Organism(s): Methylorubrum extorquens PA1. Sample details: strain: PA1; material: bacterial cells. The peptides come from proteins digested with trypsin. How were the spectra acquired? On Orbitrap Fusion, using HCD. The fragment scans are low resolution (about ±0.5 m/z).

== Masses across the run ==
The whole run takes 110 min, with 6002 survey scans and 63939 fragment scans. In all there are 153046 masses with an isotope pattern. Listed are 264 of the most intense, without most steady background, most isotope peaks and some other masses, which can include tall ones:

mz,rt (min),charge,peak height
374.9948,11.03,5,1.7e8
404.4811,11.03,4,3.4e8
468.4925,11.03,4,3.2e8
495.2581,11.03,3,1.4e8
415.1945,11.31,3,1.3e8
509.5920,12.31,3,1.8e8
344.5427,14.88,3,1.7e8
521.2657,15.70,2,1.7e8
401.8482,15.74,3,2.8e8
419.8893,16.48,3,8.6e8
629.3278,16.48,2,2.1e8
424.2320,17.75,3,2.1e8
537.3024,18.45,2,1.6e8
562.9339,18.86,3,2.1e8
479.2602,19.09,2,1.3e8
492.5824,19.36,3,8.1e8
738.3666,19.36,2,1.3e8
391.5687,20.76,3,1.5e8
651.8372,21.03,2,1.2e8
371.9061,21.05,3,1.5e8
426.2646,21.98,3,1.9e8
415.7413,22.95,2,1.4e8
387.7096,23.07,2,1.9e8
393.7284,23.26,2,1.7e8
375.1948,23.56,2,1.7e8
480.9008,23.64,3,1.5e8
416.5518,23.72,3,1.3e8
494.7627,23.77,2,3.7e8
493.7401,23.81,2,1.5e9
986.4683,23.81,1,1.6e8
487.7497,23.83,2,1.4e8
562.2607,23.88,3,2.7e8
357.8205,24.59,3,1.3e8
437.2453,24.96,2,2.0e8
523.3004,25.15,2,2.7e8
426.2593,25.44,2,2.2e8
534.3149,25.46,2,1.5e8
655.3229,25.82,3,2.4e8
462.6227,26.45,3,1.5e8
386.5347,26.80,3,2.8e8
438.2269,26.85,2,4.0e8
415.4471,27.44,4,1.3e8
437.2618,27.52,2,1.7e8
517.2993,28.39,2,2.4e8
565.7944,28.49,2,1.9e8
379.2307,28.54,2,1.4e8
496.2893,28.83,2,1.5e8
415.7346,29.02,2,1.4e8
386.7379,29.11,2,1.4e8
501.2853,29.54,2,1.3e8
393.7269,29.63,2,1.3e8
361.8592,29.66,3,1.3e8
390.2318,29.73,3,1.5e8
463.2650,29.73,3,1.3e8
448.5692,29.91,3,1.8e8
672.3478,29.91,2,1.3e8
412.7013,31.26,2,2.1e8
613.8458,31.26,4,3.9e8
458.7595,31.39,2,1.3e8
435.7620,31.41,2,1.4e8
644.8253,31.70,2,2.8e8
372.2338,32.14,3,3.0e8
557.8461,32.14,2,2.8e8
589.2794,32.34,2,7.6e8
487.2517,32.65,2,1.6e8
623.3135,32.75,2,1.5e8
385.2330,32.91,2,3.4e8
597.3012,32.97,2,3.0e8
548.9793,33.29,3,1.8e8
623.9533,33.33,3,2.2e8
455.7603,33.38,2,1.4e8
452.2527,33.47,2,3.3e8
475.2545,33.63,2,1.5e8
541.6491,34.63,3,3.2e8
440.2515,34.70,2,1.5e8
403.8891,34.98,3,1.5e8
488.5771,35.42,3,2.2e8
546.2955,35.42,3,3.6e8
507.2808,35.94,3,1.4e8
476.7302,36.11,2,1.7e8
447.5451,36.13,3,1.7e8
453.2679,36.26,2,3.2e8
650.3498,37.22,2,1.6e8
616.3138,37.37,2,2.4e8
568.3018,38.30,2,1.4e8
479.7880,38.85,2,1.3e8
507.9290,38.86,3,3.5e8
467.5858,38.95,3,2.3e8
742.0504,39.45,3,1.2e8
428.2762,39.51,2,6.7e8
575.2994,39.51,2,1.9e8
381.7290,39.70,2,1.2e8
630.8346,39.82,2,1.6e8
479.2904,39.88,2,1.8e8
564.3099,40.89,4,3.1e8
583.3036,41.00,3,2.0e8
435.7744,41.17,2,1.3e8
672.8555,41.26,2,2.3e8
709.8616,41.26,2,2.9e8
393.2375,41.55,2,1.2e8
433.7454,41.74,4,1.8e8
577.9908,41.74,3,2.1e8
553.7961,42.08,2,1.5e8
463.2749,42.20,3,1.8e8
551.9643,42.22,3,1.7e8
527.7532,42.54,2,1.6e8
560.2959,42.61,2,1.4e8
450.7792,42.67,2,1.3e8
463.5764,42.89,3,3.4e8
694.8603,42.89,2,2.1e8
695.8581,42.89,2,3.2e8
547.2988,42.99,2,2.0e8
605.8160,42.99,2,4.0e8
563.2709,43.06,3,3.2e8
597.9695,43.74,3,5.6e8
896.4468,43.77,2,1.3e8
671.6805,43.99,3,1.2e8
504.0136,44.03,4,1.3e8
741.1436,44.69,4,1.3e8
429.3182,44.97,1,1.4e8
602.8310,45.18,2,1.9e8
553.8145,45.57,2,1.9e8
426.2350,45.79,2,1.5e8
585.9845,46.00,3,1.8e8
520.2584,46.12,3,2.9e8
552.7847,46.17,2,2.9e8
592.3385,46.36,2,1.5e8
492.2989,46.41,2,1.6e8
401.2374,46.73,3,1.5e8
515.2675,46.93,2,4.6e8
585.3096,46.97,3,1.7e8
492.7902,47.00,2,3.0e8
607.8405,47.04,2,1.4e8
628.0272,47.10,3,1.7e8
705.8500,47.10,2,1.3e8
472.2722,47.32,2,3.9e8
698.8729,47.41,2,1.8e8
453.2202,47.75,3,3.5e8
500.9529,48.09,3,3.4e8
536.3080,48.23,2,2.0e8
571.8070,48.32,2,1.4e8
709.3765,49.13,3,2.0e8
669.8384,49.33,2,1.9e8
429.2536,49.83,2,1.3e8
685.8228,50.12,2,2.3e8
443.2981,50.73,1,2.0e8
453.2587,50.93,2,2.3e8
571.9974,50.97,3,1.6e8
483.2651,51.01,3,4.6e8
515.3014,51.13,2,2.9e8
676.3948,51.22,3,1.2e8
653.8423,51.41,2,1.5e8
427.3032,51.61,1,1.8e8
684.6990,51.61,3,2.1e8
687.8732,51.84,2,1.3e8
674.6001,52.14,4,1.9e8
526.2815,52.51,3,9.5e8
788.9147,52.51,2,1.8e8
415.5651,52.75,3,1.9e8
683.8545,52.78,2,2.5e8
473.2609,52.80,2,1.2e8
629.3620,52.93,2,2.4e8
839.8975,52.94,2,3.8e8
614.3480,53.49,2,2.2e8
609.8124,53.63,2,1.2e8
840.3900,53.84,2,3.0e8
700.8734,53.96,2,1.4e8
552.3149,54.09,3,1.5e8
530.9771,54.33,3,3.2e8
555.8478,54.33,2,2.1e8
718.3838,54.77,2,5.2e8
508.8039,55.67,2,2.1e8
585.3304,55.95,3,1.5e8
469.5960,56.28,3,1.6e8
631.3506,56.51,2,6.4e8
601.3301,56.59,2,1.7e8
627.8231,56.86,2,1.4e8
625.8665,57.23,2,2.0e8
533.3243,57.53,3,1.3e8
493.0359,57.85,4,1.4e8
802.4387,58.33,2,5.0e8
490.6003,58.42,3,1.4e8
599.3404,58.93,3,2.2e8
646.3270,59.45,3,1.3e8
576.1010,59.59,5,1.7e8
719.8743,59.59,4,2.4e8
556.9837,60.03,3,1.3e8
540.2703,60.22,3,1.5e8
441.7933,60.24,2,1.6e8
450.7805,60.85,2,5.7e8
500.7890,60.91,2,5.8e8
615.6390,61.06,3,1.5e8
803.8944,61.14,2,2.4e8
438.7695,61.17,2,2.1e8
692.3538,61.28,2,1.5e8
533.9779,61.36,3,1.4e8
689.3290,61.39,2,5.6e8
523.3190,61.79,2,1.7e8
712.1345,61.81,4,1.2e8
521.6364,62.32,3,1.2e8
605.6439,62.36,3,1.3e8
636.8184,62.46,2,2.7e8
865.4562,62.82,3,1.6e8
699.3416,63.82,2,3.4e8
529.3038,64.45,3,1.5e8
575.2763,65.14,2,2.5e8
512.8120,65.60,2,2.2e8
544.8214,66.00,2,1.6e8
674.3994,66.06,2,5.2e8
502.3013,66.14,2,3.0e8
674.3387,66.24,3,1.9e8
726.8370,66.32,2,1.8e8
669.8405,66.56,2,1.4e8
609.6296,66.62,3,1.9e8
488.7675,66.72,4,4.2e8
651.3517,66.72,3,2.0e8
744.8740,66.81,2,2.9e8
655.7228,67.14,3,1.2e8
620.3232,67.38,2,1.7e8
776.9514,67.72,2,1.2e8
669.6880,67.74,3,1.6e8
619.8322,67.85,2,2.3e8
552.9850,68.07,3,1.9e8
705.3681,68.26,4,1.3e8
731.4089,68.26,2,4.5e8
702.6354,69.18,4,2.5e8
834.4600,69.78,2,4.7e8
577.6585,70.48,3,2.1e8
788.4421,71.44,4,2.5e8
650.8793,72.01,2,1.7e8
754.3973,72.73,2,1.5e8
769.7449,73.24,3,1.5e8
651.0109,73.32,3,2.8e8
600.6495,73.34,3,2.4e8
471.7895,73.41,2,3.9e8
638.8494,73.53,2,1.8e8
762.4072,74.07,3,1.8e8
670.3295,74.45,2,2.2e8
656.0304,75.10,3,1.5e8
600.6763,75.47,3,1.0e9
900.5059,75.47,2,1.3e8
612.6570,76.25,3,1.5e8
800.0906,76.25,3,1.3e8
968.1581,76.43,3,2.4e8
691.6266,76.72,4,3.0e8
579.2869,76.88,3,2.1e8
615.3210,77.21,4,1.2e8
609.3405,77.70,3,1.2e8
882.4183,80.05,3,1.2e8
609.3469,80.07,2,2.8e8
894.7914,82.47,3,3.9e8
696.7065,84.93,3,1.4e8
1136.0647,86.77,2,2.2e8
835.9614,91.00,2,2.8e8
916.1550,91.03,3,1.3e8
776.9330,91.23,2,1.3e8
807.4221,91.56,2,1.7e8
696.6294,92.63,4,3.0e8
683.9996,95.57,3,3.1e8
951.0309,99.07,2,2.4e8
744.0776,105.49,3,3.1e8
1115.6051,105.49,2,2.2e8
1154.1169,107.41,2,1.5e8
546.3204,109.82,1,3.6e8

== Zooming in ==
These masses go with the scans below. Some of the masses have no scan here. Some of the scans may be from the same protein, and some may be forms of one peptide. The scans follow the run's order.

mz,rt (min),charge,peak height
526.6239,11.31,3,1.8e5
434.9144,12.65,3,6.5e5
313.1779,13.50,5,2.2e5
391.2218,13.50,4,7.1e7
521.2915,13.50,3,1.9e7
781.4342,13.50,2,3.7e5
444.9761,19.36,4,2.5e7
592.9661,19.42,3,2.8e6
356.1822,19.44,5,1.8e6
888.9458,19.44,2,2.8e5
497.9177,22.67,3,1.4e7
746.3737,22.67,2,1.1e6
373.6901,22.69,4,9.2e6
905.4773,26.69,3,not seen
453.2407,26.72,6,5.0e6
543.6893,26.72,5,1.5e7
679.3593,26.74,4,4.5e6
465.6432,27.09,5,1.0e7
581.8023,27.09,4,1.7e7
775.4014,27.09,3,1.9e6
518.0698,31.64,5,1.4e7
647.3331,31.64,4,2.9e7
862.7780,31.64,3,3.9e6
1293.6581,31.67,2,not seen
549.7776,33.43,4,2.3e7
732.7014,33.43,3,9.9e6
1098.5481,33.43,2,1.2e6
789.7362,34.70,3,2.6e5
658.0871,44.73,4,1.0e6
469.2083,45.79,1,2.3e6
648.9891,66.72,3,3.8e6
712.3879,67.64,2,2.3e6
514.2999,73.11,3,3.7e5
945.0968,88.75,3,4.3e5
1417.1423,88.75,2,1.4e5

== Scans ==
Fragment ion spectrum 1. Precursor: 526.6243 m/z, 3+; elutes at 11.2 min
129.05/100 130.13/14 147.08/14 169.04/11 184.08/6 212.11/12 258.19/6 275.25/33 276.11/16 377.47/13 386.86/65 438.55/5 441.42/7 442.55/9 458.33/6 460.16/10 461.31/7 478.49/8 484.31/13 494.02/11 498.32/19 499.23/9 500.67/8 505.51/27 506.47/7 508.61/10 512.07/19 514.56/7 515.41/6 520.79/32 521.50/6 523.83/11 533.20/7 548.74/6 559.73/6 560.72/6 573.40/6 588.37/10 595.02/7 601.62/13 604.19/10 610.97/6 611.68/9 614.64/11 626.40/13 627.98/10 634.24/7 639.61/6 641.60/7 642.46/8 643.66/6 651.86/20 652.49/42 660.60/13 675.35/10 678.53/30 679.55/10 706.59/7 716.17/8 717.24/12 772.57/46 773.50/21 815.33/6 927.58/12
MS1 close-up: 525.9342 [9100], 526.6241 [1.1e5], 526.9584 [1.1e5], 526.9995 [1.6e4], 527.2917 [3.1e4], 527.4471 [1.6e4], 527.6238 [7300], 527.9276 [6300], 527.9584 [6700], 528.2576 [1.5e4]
Peptide call: M[Oxidation]KTTSLKPADVDKK, near certain
From: Large ribosomal subunit protein uL13 (rplM, A9W605, Methylorubrum extorquens)
Peak labels: 147.08 [y1], 275.25 [y2], 604.19 [y5], 675.35 [y6], 772.57 [y7], 386.86 [y7++], 601.62 [y11++], 651.86 [y12++], 716.17 [y13++], 377.47 [b3], 678.53 [b6], 595.02 [b11++], 129.05 [y1-H2O], 520.79 [prec-H2O+++], 679.55 [b6 13C], 773.50 [y7 13C]

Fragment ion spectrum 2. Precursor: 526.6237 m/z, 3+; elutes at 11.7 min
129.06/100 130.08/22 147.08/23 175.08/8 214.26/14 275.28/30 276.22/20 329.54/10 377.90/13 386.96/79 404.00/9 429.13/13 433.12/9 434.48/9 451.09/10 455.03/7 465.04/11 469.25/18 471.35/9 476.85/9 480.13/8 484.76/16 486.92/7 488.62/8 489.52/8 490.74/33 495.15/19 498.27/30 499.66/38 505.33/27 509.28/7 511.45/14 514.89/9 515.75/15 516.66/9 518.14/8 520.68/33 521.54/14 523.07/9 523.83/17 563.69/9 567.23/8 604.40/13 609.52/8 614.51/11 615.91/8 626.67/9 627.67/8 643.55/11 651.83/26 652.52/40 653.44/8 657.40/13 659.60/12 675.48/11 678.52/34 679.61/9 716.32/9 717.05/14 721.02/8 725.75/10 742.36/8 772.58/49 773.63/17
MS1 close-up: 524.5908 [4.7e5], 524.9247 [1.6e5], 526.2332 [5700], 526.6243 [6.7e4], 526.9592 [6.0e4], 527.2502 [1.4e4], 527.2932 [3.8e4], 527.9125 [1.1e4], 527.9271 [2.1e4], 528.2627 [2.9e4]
Same precursor as scan 1. Recurring here: that scan's b6, y1, y2, y5, y6, y7 and y7++.
Peptide call: M[Oxidation]KTTSLKPADVDKK, near certain
From: Large ribosomal subunit protein uL13 (rplM, A9W605, Methylorubrum extorquens)
Peak labels: 147.08 [y1], 275.28 [y2], 604.40 [y5], 675.48 [y6], 772.58 [y7], 386.96 [y7++], 451.09 [y8++], 678.52 [b6], 404.00 [b7++], 129.06 [y1-H2O], 471.35 [y4-H2O], 657.40 [y6-H2O], 716.32 [y13++ or b13++], 520.68 [prec-H2O+++], 679.61 [b6 13C], 773.63 [y7 13C]

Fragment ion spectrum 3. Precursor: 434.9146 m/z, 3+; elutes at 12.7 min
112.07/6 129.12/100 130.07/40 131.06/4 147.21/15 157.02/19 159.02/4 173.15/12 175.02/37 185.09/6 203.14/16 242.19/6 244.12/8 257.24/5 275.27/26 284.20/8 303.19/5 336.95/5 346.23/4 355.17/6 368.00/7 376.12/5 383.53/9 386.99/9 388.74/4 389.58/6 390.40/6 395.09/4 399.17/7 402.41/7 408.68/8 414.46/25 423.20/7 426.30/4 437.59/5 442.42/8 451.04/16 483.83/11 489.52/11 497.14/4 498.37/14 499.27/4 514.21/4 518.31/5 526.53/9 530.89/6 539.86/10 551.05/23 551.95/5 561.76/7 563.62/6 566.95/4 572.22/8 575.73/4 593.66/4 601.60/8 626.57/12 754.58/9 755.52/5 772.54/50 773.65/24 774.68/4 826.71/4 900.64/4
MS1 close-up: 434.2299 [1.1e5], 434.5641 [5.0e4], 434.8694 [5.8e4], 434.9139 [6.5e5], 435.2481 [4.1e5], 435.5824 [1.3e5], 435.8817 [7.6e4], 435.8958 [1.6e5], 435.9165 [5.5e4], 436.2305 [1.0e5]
Relative to scan 2, this peptide measures about 275.13 Da lighter. Recurring here: that scan's y1, y2, y7, y7++ and y8++.
Peptide call: TTSLKPADVDKK, near certain
From: Large ribosomal subunit protein uL13 (rplM, A9W605, Methylorubrum extorquens)
Peak labels: 147.21 [y1], 275.27 [y2], 390.40 [y3], 489.52 [y4], 772.54 [y7], 386.99 [y7++], 900.64 [y8], 451.04 [y8++], 551.05 [y10++], 601.60 [y11++], 203.14 [b2], 129.12 [y1-H2O], 498.37 [y9-H2O++], 175.02 [a2], 773.65 [y7 13C]

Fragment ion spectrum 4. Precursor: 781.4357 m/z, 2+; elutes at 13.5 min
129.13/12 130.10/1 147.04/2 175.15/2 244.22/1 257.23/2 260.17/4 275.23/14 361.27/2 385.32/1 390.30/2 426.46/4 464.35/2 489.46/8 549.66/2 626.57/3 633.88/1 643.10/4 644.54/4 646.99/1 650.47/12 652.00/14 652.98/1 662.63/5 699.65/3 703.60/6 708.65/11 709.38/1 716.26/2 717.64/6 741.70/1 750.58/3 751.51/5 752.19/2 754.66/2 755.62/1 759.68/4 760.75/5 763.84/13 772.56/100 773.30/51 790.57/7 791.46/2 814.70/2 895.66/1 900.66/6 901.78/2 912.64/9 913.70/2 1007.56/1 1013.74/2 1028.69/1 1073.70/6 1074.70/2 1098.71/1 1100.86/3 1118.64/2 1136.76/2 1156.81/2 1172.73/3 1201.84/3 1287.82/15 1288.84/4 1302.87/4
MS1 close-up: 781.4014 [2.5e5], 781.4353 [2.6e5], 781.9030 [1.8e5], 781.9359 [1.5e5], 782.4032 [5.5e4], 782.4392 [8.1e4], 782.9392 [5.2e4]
Against scan 1, this peptide measures about 15.99 Da lighter. The peaks in common include scan 1's y2, y12++ and y13++. Moved by the same mass: scan 1's b3 to 361.27, b6 to 662.63.
Peptide call: MKTTSLKPADVDKK, near certain
From: Large ribosomal subunit protein uL13 (rplM, A9W605, Methylorubrum extorquens)
Peak labels: 275.23 [y2], 489.46 [y4], 900.66 [y8], 1013.74 [y9], 1100.86 [y10], 1201.84 [y11], 1302.87 [y12], 652.00 [y12++], 716.26 [y13++], 260.17 [b2], 361.27 [b3], 662.63 [b6], 790.57 [b7], 1073.70 [b10], 1172.73 [b11], 1287.82 [b12], 708.65 [b13++], 129.13 [y1-H2O], 257.23 [y2-H2O], 754.66 [y7-H2O], 643.10 [y12-H2O++], 644.54 [b6-H2O], 791.46 [b7 13C], 901.78 [y8 13C], 1074.70 [b10 13C], 1288.84 [b12 13C]

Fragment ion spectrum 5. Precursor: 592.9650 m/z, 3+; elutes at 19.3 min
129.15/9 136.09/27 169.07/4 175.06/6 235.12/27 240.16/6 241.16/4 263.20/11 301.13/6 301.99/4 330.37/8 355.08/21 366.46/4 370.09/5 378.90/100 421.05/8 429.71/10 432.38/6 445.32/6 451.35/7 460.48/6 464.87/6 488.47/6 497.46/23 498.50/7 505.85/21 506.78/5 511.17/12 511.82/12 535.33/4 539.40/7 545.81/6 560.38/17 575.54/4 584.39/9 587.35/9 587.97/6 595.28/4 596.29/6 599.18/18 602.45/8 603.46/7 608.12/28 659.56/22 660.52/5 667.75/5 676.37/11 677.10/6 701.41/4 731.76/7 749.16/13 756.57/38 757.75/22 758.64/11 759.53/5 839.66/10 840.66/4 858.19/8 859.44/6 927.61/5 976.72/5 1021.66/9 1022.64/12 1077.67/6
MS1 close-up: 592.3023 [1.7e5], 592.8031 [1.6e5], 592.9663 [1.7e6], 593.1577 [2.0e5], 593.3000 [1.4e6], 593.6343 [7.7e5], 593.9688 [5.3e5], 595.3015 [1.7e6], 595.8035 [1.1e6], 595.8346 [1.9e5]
Peptide call: VYYHHTGYPGGIKER, near certain
From: Large ribosomal subunit protein uL13 (rplM, A9W605, Methylorubrum extorquens)
Peak labels: 432.38 [y3], 602.45 [y5], 659.56 [y6], 330.37 [y6++], 756.57 [y7], 378.90 [y7++], 460.48 [y8++], 976.72 [y9], 1077.67 [y10], 539.40 [y10++], 676.37 [y12++], 505.85 [y13+++], 839.66 [y14++], 263.20 [b2], 429.71 [b7++], 1021.66 [b8], 511.17 [b8++], 584.39 [y5-H2O], 599.18 [y11-H2O++], 749.16 [y13-H2O++], 608.12 [y11++ or b11-H2O++], 587.35 [prec-H2O+++], 136.09 [imm Y], 660.52 [y6 13C], 757.75 [y7 13C]

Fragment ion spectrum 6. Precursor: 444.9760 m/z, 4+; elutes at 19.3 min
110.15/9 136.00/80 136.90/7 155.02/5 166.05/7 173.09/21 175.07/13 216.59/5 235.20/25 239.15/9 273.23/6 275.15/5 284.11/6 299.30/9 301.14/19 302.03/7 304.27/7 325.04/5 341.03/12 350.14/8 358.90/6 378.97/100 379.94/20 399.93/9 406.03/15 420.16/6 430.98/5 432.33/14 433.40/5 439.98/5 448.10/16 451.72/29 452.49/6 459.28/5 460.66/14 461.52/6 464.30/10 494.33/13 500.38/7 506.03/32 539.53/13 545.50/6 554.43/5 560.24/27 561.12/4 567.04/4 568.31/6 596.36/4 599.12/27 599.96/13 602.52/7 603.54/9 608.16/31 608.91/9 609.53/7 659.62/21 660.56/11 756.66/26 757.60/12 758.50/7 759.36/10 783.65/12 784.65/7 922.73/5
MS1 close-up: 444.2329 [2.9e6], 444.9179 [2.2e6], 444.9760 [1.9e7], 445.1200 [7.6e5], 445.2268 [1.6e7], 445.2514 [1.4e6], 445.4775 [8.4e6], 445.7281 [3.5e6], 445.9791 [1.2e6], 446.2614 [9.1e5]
The same neutral mass as scan 5, in a different charge state and at about the same time. The peaks in common include that scan's y3, y5, y6, y7, y7++, y8++, y10++ and y13+++.
Peptide call: VYYHHTGYPGGIKER, near certain
From: Large ribosomal subunit protein uL13 (rplM, A9W605, Methylorubrum extorquens)
Peak labels: 175.07 [y1], 304.27 [y2], 432.33 [y3], 545.50 [y4], 602.52 [y5], 659.62 [y6], 756.66 [y7], 378.97 [y7++], 460.66 [y8++], 539.53 [y10++], 608.16 [y11++], 506.03 [y13+++], 599.12 [y11-H2O++], 235.20 [a2], 560.24 [b9++ or y14+++], 110.15 [imm H], 136.00 [imm Y], 433.40 [y3 13C], 660.56 [y6 13C], 757.60 [y7 13C]

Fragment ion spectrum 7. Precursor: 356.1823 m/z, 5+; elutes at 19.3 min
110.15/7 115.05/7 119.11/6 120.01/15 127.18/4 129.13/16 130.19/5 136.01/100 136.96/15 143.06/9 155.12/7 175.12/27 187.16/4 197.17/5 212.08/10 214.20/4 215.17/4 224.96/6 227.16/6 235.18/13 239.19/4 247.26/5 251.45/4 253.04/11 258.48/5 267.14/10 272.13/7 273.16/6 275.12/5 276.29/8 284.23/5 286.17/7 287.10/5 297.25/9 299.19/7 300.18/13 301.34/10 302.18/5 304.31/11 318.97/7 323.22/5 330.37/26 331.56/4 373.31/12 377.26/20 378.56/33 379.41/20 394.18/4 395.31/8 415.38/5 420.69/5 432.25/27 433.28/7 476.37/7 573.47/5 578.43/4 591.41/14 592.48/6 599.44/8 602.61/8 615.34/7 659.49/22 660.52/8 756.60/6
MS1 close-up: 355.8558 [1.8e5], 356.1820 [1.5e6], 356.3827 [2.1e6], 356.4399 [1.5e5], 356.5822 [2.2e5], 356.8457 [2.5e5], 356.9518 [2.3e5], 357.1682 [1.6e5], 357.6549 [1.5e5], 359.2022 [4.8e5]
Same neutral mass as scan 6, in a different charge state and at about the same time. The peaks in common include that scan's y1, y2, y3, y6, y7 and y7++.
Peptide call: VYYHHTGYPGGIKER, near certain
From: Large ribosomal subunit protein uL13 (rplM, A9W605, Methylorubrum extorquens)
Peak labels: 175.12 [y1], 304.31 [y2], 432.25 [y3], 659.49 [y6], 330.37 [y6++], 756.60 [y7], 378.56 [y7++], 253.04 [y7+++], 286.17 [y2-H2O], 235.18 [a2], 110.15 [imm H], 136.01 [imm Y], 433.28 [y3 13C], 660.52 [y6 13C]

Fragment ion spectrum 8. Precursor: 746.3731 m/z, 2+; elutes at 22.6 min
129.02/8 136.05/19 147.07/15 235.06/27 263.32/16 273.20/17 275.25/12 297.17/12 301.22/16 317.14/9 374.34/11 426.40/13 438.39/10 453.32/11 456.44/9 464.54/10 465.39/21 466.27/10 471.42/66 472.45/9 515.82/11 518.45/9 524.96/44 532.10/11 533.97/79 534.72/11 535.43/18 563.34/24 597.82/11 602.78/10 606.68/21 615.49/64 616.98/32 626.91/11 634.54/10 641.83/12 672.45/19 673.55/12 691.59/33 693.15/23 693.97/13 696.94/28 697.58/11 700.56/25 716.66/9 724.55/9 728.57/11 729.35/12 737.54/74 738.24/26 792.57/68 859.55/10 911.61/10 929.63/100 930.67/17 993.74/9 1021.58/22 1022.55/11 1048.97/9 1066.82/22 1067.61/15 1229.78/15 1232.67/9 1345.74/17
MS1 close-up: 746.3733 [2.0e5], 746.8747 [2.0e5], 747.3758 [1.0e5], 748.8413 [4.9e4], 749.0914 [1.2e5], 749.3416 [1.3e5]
Relative to scan 5, this peptide measures about 285.14 Da lighter. Shared peaks include that scan's b2 and b8. Shifted by that mass, divided by the ion's charge: that scan's y6 to 374.34 (y4 here), y7 to 471.42 (y5 here), y9 to 691.59 (y7 here), y10 to 792.57 (y8 here), y12++ to 533.97 (y10++ here).
Peptide call: VYYHHTGYPGGIK, near certain
From: Large ribosomal subunit protein uL13 (rplM, A9W605, Methylorubrum extorquens)
Peak labels: 374.34 [y4], 471.42 [y5], 634.54 [y6], 691.59 [y7], 792.57 [y8], 929.63 [y9], 465.39 [y9++], 1066.82 [y10], 533.97 [y10++], 1229.78 [y11], 615.49 [y11++], 696.94 [y12++], 263.32 [b2], 426.40 [b3], 563.34 [b4], 700.56 [b5], 1021.58 [b8], 1232.67 [b11], 616.98 [b11++], 1345.74 [b12], 453.32 [y5-H2O], 911.61 [y9-H2O], 524.96 [y10-H2O++], 535.43 [a4], 672.45 [a5], 737.54 [prec-H2O++], 136.05 [imm Y], 472.45 [y5 13C], 930.67 [y9 13C], 1022.55 [b8 13C]

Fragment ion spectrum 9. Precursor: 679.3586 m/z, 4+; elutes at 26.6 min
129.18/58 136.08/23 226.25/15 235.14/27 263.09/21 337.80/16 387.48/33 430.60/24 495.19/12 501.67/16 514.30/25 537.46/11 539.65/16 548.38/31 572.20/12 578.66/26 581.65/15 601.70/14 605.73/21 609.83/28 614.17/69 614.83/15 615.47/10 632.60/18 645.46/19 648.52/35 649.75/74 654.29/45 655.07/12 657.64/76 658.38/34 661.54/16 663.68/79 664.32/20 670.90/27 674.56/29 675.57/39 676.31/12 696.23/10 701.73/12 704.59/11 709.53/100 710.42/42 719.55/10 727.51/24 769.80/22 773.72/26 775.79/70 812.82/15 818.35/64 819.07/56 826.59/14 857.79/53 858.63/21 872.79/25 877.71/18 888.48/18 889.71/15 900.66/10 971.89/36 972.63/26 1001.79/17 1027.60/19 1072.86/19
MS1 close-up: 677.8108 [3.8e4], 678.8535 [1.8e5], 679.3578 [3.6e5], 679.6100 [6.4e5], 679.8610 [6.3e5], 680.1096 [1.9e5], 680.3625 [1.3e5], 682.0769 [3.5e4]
Peptide call: VYKGAAHPHEAQQPQALDVGSLNRK, near certain
From: Large ribosomal subunit protein uL13 (rplM, A9W605, Methylorubrum extorquens)
Peak labels: 674.56 [y6], 337.80 [y6++], 387.48 [y7++], 888.48 [y8], 1001.79 [y9], 649.75 [y12++], 877.71 [y16++], 663.68 [y18+++], 775.79 [y22+++], 818.35 [y23+++], 872.79 [y24+++], 263.09 [b2], 727.51 [b7], 645.46 [b12++], 709.53 [b13++], 548.38 [b15+++], 857.79 [b16++], 609.83 [b17+++], 971.89 [b18++], 129.18 [y1-H2O], 235.14 [a2], 136.08 [imm Y]

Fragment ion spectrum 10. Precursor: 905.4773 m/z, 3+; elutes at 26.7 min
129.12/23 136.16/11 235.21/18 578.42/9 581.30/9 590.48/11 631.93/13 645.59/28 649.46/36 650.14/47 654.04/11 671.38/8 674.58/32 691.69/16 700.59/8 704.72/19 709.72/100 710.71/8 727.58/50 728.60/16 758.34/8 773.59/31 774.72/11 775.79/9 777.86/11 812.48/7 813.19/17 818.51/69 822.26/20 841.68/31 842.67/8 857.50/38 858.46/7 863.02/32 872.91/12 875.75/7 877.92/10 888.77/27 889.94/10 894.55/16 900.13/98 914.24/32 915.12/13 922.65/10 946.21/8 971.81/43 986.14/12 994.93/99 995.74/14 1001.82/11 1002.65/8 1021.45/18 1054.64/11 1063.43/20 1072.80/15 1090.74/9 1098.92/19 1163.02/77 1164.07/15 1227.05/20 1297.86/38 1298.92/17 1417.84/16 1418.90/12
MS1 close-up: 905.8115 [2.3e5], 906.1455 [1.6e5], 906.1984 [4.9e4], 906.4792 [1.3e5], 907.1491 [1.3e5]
Same neutral mass as scan 9, at another charge and at about the same time. Recurring here: scan 9's b18++, y6, y8, y9, y12++, y16++, y23+++ and y24+++.
Peptide call: VYKGAAHPHEAQQPQALDVGSLNRK, near certain
From: Large ribosomal subunit protein uL13 (rplM, A9W605, Methylorubrum extorquens)
Peak labels: 674.58 [y6], 773.59 [y7], 888.77 [y8], 1001.82 [y9], 1072.80 [y10], 1297.86 [y12], 649.46 [y12++], 777.86 [y14++], 877.92 [y16++], 946.21 [y17++], 994.93 [y18++], 1063.43 [y19++], 1098.92 [y20++], 1163.02 [y22++], 1227.05 [y23++], 818.51 [y23+++], 872.91 [y24+++], 590.48 [b6], 727.58 [b7], 1090.74 [b10], 645.59 [b12++], 1417.84 [b13], 709.72 [b13++], 758.34 [b14++], 822.26 [b15++], 857.50 [b16++], 914.24 [b17++], 971.81 [b18++], 1021.45 [b19++], 704.72 [y13-H2O++], 235.21 [a2], 813.19 [y15++ or b15-H2O++], 136.16 [imm Y], 728.60 [b7 13C], 774.72 [y7 13C], 889.94 [y8 13C], 1002.65 [y9 13C], 1298.92 [y12 13C], 1418.90 [b13 13C]

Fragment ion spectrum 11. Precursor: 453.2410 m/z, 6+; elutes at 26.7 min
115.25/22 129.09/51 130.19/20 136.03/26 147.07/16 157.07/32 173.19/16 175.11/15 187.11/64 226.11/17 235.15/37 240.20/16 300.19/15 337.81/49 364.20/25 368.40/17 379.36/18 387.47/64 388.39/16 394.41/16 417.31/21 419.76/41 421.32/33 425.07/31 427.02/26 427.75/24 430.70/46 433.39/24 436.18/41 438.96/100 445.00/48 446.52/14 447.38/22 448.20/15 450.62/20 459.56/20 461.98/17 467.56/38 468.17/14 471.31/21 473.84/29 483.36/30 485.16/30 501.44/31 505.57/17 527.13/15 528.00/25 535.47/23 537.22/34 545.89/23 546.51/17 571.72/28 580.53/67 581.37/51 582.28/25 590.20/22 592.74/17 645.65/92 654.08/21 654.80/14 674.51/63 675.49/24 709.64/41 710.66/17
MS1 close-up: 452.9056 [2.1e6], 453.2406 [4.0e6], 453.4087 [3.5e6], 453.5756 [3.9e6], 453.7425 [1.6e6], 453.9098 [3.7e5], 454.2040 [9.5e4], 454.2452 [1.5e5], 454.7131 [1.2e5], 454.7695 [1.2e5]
Same neutral mass as scan 9, at another charge and at about the same time. The peaks in common include that scan's b12++, b13++, y6, y6++ and y7++.
Peptide call: VYKGAAHPHEAQQPQALDVGSLNRK, near certain
From: Large ribosomal subunit protein uL13 (rplM, A9W605, Methylorubrum extorquens)
Peak labels: 147.07 [y1], 417.31 [y3], 674.51 [y6], 337.81 [y6++], 387.47 [y7++], 590.20 [b6], 364.20 [b7++], 545.89 [b10++], 645.65 [b12++], 430.70 [b12+++], 709.64 [b13++], 129.09 [y1-H2O], 235.15 [a2], 136.03 [imm Y], 675.49 [y6 13C]

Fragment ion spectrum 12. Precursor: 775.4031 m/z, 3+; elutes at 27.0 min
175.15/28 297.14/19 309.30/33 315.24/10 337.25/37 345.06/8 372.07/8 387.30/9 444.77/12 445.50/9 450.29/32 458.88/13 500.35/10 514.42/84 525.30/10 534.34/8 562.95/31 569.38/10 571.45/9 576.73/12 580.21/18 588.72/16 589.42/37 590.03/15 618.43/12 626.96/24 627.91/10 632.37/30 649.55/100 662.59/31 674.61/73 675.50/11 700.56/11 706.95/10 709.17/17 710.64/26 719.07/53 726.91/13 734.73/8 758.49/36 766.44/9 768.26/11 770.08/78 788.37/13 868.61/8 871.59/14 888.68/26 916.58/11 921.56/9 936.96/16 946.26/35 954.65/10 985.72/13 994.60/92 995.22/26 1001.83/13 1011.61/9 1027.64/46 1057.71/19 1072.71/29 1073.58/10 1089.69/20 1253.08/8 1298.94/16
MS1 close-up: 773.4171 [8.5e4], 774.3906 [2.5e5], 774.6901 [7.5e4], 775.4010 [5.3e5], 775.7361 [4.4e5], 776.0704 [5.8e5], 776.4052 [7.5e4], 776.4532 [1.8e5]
Against scan 11, this peptide measures about 390.21 Da lighter. The peaks in common include that scan's y6. Moved by the same mass, divided by the ion's charge: scan 11's b12++ to 450.29 (b9++ here), b13++ to 514.42 (b10++ here).
Peptide call: GAAHPHEAQQPQALDVGSLNRK, near certain
From: Large ribosomal subunit protein uL13 (rplM, A9W605, Methylorubrum extorquens)
Peak labels: 674.61 [y6], 888.68 [y8], 1001.83 [y9], 1072.71 [y10], 649.55 [y12++], 946.26 [y17++], 994.60 [y18++], 337.25 [b4], 571.45 [b6], 700.56 [b7], 450.29 [b9++], 1027.64 [b10], 514.42 [b10++], 562.95 [b11++], 626.96 [b12++], 662.59 [b13++], 719.07 [b14++], 954.65 [b19++], 1011.61 [b20++], 868.61 [y16-H2O++], 985.72 [y18-H2O++], 309.30 [y5++ or a4], 871.59 [y8-NH3 or a9], 1089.69 [b21++ or y20-H2O++], 675.50 [y6 13C], 1073.58 [y10 13C]

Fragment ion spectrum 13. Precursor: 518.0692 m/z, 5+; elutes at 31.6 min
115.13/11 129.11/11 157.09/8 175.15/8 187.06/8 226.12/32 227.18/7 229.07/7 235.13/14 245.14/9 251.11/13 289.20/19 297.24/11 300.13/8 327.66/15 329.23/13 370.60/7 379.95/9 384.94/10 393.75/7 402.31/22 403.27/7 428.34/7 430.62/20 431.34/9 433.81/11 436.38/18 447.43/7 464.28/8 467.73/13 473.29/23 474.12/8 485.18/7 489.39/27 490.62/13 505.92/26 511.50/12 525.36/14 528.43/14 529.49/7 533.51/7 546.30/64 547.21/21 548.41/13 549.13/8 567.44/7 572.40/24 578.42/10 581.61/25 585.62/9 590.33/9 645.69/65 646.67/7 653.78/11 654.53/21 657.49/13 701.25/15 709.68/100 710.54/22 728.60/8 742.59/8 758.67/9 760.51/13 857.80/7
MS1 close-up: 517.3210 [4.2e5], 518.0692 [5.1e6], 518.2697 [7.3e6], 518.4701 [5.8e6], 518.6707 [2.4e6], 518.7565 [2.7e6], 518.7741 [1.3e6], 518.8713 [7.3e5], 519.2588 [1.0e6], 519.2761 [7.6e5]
Relative to scan 11, the neutral mass is about 128.09 Da lighter. Recurring here: scan 11's b6, b12++ and b13++. Shifted by that mass: that scan's y3 to 289.20 (y2 here), y6 to 546.30 (y5 here).
Peptide call: VYKGAAHPHEAQQPQALDVGSLNR, near certain
From: Large ribosomal subunit protein uL13 (rplM, A9W605, Methylorubrum extorquens)
Peak labels: 175.15 [y1], 289.20 [y2], 402.31 [y3], 489.39 [y4], 546.30 [y5], 760.51 [y7], 585.62 [y11++], 590.33 [b6], 581.61 [b11++], 645.69 [b12++], 709.68 [b13++], 857.80 [b16++], 431.34 [b4-NH3], 235.13 [a2], 245.14 [b2-H2O or y4++], 403.27 [y3 13C], 547.21 [y5 13C]

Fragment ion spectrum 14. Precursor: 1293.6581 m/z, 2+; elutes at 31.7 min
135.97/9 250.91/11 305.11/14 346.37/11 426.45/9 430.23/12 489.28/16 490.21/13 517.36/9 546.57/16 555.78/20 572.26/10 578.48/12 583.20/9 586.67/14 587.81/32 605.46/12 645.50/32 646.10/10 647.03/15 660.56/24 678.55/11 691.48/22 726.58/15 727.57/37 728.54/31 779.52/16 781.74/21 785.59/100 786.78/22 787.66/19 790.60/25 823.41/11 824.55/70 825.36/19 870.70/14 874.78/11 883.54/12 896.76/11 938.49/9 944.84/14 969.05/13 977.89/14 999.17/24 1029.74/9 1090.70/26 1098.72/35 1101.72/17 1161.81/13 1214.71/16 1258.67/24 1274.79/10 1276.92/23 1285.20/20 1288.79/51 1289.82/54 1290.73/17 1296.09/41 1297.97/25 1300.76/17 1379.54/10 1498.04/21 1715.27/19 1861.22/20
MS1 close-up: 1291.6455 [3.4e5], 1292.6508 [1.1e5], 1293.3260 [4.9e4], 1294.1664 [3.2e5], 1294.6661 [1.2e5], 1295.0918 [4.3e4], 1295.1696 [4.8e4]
Relative to scan 10, the neutral mass is about 128.11 Da lighter. Shared peaks include that scan's b7 and b10. Moved by the same mass, divided by the ion's charge: that scan's b13 to 1289.82 (b12 here), y6 to 546.57 (y5 here), y7 to 645.50 (y6 here), y19++ to 999.17 (y18++ here), y22++ to 1098.72 (y21++ here).
Peptide call: VYKGAAHPHEAQQPQALDVGSLNR, very likely
From: Large ribosomal subunit protein uL13 (rplM, A9W605, Methylorubrum extorquens)
Peak labels: 489.28 [y4], 546.57 [y5], 645.50 [y6], 1297.97 [y12], 999.17 [y18++], 1098.72 [y21++], 727.57 [b7], 824.55 [b8], 1090.70 [b10], 1161.81 [b11], 1289.82 [b12], 825.36 [b8 13C], 1290.73 [b12 13C]

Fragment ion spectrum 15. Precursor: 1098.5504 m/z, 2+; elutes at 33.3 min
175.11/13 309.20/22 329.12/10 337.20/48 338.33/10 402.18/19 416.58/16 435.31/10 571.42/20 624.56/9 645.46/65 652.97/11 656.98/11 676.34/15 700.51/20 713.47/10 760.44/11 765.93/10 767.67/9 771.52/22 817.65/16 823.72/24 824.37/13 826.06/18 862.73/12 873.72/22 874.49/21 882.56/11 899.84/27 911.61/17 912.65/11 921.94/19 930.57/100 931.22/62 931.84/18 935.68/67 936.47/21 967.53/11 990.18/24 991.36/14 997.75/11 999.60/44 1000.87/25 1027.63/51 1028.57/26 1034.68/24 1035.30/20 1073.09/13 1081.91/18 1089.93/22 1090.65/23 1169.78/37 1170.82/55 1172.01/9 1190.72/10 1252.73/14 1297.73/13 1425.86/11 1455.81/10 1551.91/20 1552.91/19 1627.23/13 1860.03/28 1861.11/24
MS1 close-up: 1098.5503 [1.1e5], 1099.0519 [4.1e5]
Relative to scan 12, the neutral mass is about 128.10 Da lighter. Recurring here: that scan's b4, b6, b7 and b10. Moved by the same mass, divided by the ion's charge: scan 12's y8 to 760.44 (y7 here), y9 to 873.72 (y8 here), y18++ to 930.57 (y17++ here).
Peptide call: GAAHPHEAQQPQALDVGSLNR, near certain
From: Large ribosomal subunit protein uL13 (rplM, A9W605, Methylorubrum extorquens)
Peak labels: 175.11 [y1], 402.18 [y3], 645.46 [y6], 760.44 [y7], 873.72 [y8], 1169.78 [y11], 1297.73 [y12], 1425.86 [y13], 713.47 [y13++], 1860.03 [y17], 930.57 [y17++], 1034.68 [y19++], 337.20 [b4], 571.42 [b6], 700.51 [b7], 771.52 [b8], 1027.63 [b10], 1252.73 [b12], 1551.91 [b15], 826.06 [b16++], 882.56 [b9-NH3], 309.20 [a4], 1089.93 [prec-H2O++], 1028.57 [b10 13C], 1552.91 [b15 13C], 1861.11 [y17 13C]

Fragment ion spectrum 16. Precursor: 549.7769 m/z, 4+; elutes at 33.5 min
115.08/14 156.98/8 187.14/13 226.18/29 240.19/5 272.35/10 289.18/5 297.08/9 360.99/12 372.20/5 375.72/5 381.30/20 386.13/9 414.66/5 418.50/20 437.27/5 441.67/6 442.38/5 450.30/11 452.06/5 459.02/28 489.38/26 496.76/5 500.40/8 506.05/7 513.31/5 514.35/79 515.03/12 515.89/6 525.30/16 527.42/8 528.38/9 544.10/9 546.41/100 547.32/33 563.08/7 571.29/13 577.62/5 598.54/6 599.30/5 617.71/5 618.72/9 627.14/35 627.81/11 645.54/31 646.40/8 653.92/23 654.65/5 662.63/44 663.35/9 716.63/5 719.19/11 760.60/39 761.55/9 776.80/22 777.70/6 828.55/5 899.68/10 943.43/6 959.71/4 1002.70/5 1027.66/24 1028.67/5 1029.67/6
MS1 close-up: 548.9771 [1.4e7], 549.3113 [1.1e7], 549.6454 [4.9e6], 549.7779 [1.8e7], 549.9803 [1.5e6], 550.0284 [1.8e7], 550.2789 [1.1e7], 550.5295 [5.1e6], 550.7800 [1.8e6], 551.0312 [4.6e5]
Same neutral mass as scan 15, at another charge and at about the same time. Recurring here: that scan's b6, b10, y6 and y7.
Peptide call: GAAHPHEAQQPQALDVGSLNR, near certain
From: Large ribosomal subunit protein uL13 (rplM, A9W605, Methylorubrum extorquens)
Peak labels: 289.18 [y2], 489.38 [y4], 546.41 [y5], 645.54 [y6], 760.60 [y7], 571.29 [b6], 899.68 [b9], 450.30 [b9++], 1027.66 [b10], 514.35 [b10++], 563.08 [b11++], 627.14 [b12++], 418.50 [b12+++], 662.63 [b13++], 719.19 [b14++], 776.80 [b15++], 272.35 [y2-NH3], 1002.70 [b20-H2O++], 547.32 [y5 13C], 646.40 [y6 13C], 761.55 [y7 13C], 1028.67 [b10 13C]

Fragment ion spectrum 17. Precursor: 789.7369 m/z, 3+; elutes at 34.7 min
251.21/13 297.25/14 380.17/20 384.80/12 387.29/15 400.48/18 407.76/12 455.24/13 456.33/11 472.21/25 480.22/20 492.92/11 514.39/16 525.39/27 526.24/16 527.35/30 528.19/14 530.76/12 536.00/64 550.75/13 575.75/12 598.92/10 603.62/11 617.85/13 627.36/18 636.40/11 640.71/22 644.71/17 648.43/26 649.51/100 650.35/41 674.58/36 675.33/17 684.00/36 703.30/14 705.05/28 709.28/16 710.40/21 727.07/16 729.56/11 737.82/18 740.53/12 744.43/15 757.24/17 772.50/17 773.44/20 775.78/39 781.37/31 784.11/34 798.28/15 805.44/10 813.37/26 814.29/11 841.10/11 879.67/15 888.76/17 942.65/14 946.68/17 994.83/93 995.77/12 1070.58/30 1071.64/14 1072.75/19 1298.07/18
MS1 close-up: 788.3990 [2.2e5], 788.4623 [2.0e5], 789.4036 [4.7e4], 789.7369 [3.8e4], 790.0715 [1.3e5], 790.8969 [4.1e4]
Compared with scan 12, this peptide measures about 43.00 Da heavier. The peaks in common include that scan's y6, y8, y10, y12++ and y18++. Shifted by that mass, divided by the ion's charge: scan 12's b4 to 380.17, b10 to 1070.58, b10++ to 536.00, b12++ to 648.43, b13++ to 684.00.
Peptide call: [Carbamyl]-GAAHPHEAQQPQALDVGSLNRK, likely
From: Large ribosomal subunit protein uL13 (rplM, A9W605, Methylorubrum extorquens), if the peptide is right
Peak labels: 674.58 [y6], 773.44 [y7], 888.76 [y8], 1072.75 [y10], 649.51 [y12++], 813.37 [y15++], 994.83 [y18++], 709.28 [y19+++], 380.17 [b4], 407.76 [b8++], 942.65 [b9], 1070.58 [b10], 536.00 [b10++], 648.43 [b12++], 684.00 [b13++], 740.53 [b14++], 798.28 [b15++], 784.11 [prec-H2O+++], 1071.64 [b10 13C]

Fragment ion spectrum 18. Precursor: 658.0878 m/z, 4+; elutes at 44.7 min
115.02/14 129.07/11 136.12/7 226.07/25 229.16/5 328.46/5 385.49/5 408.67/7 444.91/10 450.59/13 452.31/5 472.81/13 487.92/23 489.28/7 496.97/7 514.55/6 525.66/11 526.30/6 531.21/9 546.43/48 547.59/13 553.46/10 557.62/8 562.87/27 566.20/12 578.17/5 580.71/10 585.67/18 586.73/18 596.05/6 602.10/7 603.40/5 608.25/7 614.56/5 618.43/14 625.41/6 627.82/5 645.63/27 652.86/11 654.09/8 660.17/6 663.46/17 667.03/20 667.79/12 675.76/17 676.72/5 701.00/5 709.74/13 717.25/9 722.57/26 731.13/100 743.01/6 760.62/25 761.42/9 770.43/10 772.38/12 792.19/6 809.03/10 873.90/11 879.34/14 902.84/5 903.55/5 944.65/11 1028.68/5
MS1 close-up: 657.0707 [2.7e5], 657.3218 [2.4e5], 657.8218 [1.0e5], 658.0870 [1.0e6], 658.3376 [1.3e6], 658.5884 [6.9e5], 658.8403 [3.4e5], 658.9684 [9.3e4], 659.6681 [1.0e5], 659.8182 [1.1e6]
Peptide call: [Carbamyl]-VYKGAAHPHEAQQPQALDVGSLNR, long shot
From: Large ribosomal subunit protein uL13 (rplM, A9W605, Methylorubrum extorquens), if the peptide is right
Peak labels: 489.28 [y4], 546.43 [y5], 645.63 [y6], 760.62 [y7], 944.65 [y9], 585.67 [y11++], 667.03 [b12++], 731.13 [b13++], 487.92 [b13+++], 879.34 [b16++], 770.43 [b7 or b14-H2O++], 136.12 [imm Y], 547.59 [y5 13C]

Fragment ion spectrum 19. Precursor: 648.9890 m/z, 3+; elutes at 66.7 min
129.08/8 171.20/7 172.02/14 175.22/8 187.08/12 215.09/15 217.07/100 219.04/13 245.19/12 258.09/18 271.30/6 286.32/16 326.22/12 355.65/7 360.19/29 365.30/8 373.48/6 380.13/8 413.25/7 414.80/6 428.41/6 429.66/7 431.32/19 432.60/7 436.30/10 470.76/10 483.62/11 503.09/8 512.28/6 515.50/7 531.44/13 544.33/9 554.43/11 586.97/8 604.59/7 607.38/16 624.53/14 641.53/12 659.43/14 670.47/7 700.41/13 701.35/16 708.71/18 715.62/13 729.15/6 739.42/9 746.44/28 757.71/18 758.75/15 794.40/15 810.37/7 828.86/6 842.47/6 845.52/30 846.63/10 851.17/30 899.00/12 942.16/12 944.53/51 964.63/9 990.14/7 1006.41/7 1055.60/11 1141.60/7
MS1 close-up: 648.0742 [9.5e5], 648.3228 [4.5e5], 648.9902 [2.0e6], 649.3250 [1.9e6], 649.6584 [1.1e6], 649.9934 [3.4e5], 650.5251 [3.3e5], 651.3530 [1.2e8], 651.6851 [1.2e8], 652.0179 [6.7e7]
Peptide call: MLDAVQETIVVSDMHTR, near certain
From: Cytokinin riboside 5'-monophosphate phosphoribohydrolase (BK022_20595, A0A1S1P1R7, Methylorubrum extorquens)
Peak labels: 175.22 [y1], 544.33 [y4], 659.43 [y5], 746.44 [y6], 845.52 [y7], 944.53 [y8], 708.71 [y12++], 851.17 [y15++], 245.19 [b2], 360.19 [b3], 431.32 [b4], 701.35 [b13++], 512.28 [b5-H2O], 217.07 [a2], 846.63 [y7 13C]

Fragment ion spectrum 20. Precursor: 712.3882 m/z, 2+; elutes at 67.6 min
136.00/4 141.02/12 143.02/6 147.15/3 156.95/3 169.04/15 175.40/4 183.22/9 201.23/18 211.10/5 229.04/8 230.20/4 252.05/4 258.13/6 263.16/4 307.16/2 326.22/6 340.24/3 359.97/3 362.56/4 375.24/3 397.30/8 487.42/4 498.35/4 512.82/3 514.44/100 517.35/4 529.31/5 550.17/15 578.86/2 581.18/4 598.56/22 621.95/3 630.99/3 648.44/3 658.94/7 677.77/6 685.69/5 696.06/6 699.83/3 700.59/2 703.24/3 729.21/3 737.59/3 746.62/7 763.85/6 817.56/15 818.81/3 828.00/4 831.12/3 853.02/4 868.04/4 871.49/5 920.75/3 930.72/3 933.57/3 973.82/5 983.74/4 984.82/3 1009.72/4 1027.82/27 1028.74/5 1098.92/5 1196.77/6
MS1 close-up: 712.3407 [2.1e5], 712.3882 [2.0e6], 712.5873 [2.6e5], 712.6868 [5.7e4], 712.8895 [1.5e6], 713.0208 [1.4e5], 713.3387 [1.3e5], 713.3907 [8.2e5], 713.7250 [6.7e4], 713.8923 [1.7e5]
Peptide call: VEPAPLADELIEK, near certain
From: Cytokinin riboside 5'-monophosphate phosphoribohydrolase (BK022_20595, A0A1S1P1R7, Methylorubrum extorquens)
Peak labels: 147.15 [y1], 746.62 [y6], 817.56 [y7], 930.72 [y8], 1027.82 [y9], 514.44 [y9++], 550.17 [y10++], 598.56 [y11++], 229.04 [b2], 326.22 [b3], 397.30 [b4], 1009.72 [y9-H2O], 211.10 [b2-H2O], 201.23 [a2], 1028.74 [y9 13C]

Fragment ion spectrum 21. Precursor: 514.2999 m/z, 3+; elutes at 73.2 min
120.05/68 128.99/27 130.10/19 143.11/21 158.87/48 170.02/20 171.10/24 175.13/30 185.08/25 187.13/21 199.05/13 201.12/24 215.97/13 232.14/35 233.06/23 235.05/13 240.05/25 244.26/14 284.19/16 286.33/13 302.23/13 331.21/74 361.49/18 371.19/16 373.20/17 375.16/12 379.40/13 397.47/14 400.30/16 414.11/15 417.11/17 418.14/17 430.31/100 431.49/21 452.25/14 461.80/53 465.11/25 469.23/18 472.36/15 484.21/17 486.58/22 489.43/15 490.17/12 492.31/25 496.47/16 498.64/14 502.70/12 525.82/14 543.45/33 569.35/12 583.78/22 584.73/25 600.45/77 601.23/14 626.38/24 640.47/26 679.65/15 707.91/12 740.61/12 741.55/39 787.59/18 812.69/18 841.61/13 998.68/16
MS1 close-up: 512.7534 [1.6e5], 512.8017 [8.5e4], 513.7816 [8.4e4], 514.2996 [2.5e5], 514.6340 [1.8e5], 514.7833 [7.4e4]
Peptide call: KWVVIDAEGLVVGR, near certain
From: Large ribosomal subunit protein uL13 (rplM, A9W605, Methylorubrum extorquens)
Peak labels: 175.13 [y1], 232.14 [y2], 331.21 [y3], 430.31 [y4], 543.45 [y5], 600.45 [y6], 626.38 [b5], 741.55 [b6], 371.19 [b6++], 431.49 [y4 13C]

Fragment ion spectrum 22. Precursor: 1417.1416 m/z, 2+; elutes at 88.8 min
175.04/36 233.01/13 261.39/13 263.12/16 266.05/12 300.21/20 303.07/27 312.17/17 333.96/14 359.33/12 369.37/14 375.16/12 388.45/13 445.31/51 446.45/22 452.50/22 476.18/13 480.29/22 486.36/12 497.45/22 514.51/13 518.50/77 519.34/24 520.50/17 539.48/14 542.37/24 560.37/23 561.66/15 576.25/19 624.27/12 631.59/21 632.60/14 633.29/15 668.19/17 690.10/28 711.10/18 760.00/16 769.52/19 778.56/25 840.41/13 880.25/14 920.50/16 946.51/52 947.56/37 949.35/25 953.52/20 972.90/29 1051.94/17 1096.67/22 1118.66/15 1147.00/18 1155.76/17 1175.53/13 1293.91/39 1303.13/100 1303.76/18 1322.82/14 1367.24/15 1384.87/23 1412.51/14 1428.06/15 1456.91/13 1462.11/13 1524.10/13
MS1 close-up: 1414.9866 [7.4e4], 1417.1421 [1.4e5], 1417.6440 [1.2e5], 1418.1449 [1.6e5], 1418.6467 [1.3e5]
Peptide call: MVPLTSVC[Carbamidomethyl]VYC[Carbamidomethyl]GSGFGGDPAFADAAQR, near certain
From: Cytokinin riboside 5'-monophosphate phosphoribohydrolase (BK022_20595, A0A1S1P1R7, Methylorubrum extorquens)
Peak labels: 175.04 [y1], 303.07 [y2], 445.31 [y4], 560.37 [y5], 631.59 [y6], 778.56 [y7], 946.51 [y9], 1118.66 [y11], 1175.53 [y12], 1322.82 [y13], 542.37 [b5], 300.21 [a3], 514.51 [a5], 947.56 [y9 13C]

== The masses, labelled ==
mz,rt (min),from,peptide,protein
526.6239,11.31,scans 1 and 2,M[Oxidation]KTTSLKPADVDKK,rplM
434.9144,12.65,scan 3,TTSLKPADVDKK,rplM
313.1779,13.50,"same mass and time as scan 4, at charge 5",MKTTSLKPADVDKK,rplM
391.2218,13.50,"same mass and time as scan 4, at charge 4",MKTTSLKPADVDKK,rplM
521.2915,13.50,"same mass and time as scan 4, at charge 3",MKTTSLKPADVDKK,rplM
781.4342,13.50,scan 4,MKTTSLKPADVDKK,rplM
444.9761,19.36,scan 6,VYYHHTGYPGGIKER,rplM
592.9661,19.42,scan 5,VYYHHTGYPGGIKER,rplM
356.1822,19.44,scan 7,VYYHHTGYPGGIKER,rplM
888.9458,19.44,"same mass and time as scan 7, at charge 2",VYYHHTGYPGGIKER,rplM
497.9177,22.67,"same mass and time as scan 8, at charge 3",VYYHHTGYPGGIK,rplM
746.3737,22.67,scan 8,VYYHHTGYPGGIK,rplM
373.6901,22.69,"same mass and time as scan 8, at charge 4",VYYHHTGYPGGIK,rplM
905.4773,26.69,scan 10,VYKGAAHPHEAQQPQALDVGSLNRK,rplM
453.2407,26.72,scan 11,VYKGAAHPHEAQQPQALDVGSLNRK,rplM
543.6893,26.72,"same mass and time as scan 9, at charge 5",VYKGAAHPHEAQQPQALDVGSLNRK,rplM
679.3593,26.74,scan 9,VYKGAAHPHEAQQPQALDVGSLNRK,rplM
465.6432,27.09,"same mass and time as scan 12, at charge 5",GAAHPHEAQQPQALDVGSLNRK,rplM
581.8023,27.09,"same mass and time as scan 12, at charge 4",GAAHPHEAQQPQALDVGSLNRK,rplM
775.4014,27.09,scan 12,GAAHPHEAQQPQALDVGSLNRK,rplM
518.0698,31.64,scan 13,VYKGAAHPHEAQQPQALDVGSLNR,rplM
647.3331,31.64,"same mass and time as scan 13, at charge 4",VYKGAAHPHEAQQPQALDVGSLNR,rplM
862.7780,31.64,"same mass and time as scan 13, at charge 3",VYKGAAHPHEAQQPQALDVGSLNR,rplM
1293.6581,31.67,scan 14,VYKGAAHPHEAQQPQALDVGSLNR,rplM
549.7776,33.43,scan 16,GAAHPHEAQQPQALDVGSLNR,rplM
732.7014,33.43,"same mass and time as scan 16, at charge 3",GAAHPHEAQQPQALDVGSLNR,rplM
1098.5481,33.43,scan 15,GAAHPHEAQQPQALDVGSLNR,rplM
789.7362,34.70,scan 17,[Carbamyl]-GAAHPHEAQQPQALDVGSLNRK (uncertain),"rplM, if the peptide is right"
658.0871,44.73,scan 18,[Carbamyl]-VYKGAAHPHEAQQPQALDVGSLNR (only a guess),"rplM, if the peptide is right"
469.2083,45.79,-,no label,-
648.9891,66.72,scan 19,MLDAVQETIVVSDMHTR,Cytokinin riboside 5'-monophosphate phosphoribohydrolase (A0A1S1P1R7)
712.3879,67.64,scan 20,VEPAPLADELIEK,Cytokinin riboside 5'-monophosphate phosphoribohydrolase (A0A1S1P1R7)
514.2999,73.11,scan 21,KWVVIDAEGLVVGR,rplM
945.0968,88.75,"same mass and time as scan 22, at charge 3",MVPLTSVC[Carbamidomethyl]VYC[Carbamidomethyl]GSGFGGDPAFADAAQR,Cytokinin riboside 5'-monophosphate phosphoribohydrolase (A0A1S1P1R7)
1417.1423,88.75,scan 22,MVPLTSVC[Carbamidomethyl]VYC[Carbamidomethyl]GSGFGGDPAFADAAQR,Cytokinin riboside 5'-monophosphate phosphoribohydrolase (A0A1S1P1R7)

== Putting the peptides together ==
- Scans 1, 2, 3, 4, 5, 6, 7, 8, 9, 10, 11, 12, 13, 14, 15, 16 and 21: 9 peptides of Large ribosomal subunit protein uL13 (rplM, A9W605, Methylorubrum extorquens). These scans cover residues 1-27, 73-87 and 125-149 of its 153 residues. Scans 17 and 18 may belong here too.
- Scans 19, 20 and 22: 3 peptides of Cytokinin riboside 5'-monophosphate phosphoribohydrolase (BK022_20595, A0A1S1P1R7, Methylorubrum extorquens). These scans cover residues 1-27, 77-93 and 186-198 of its 200 residues.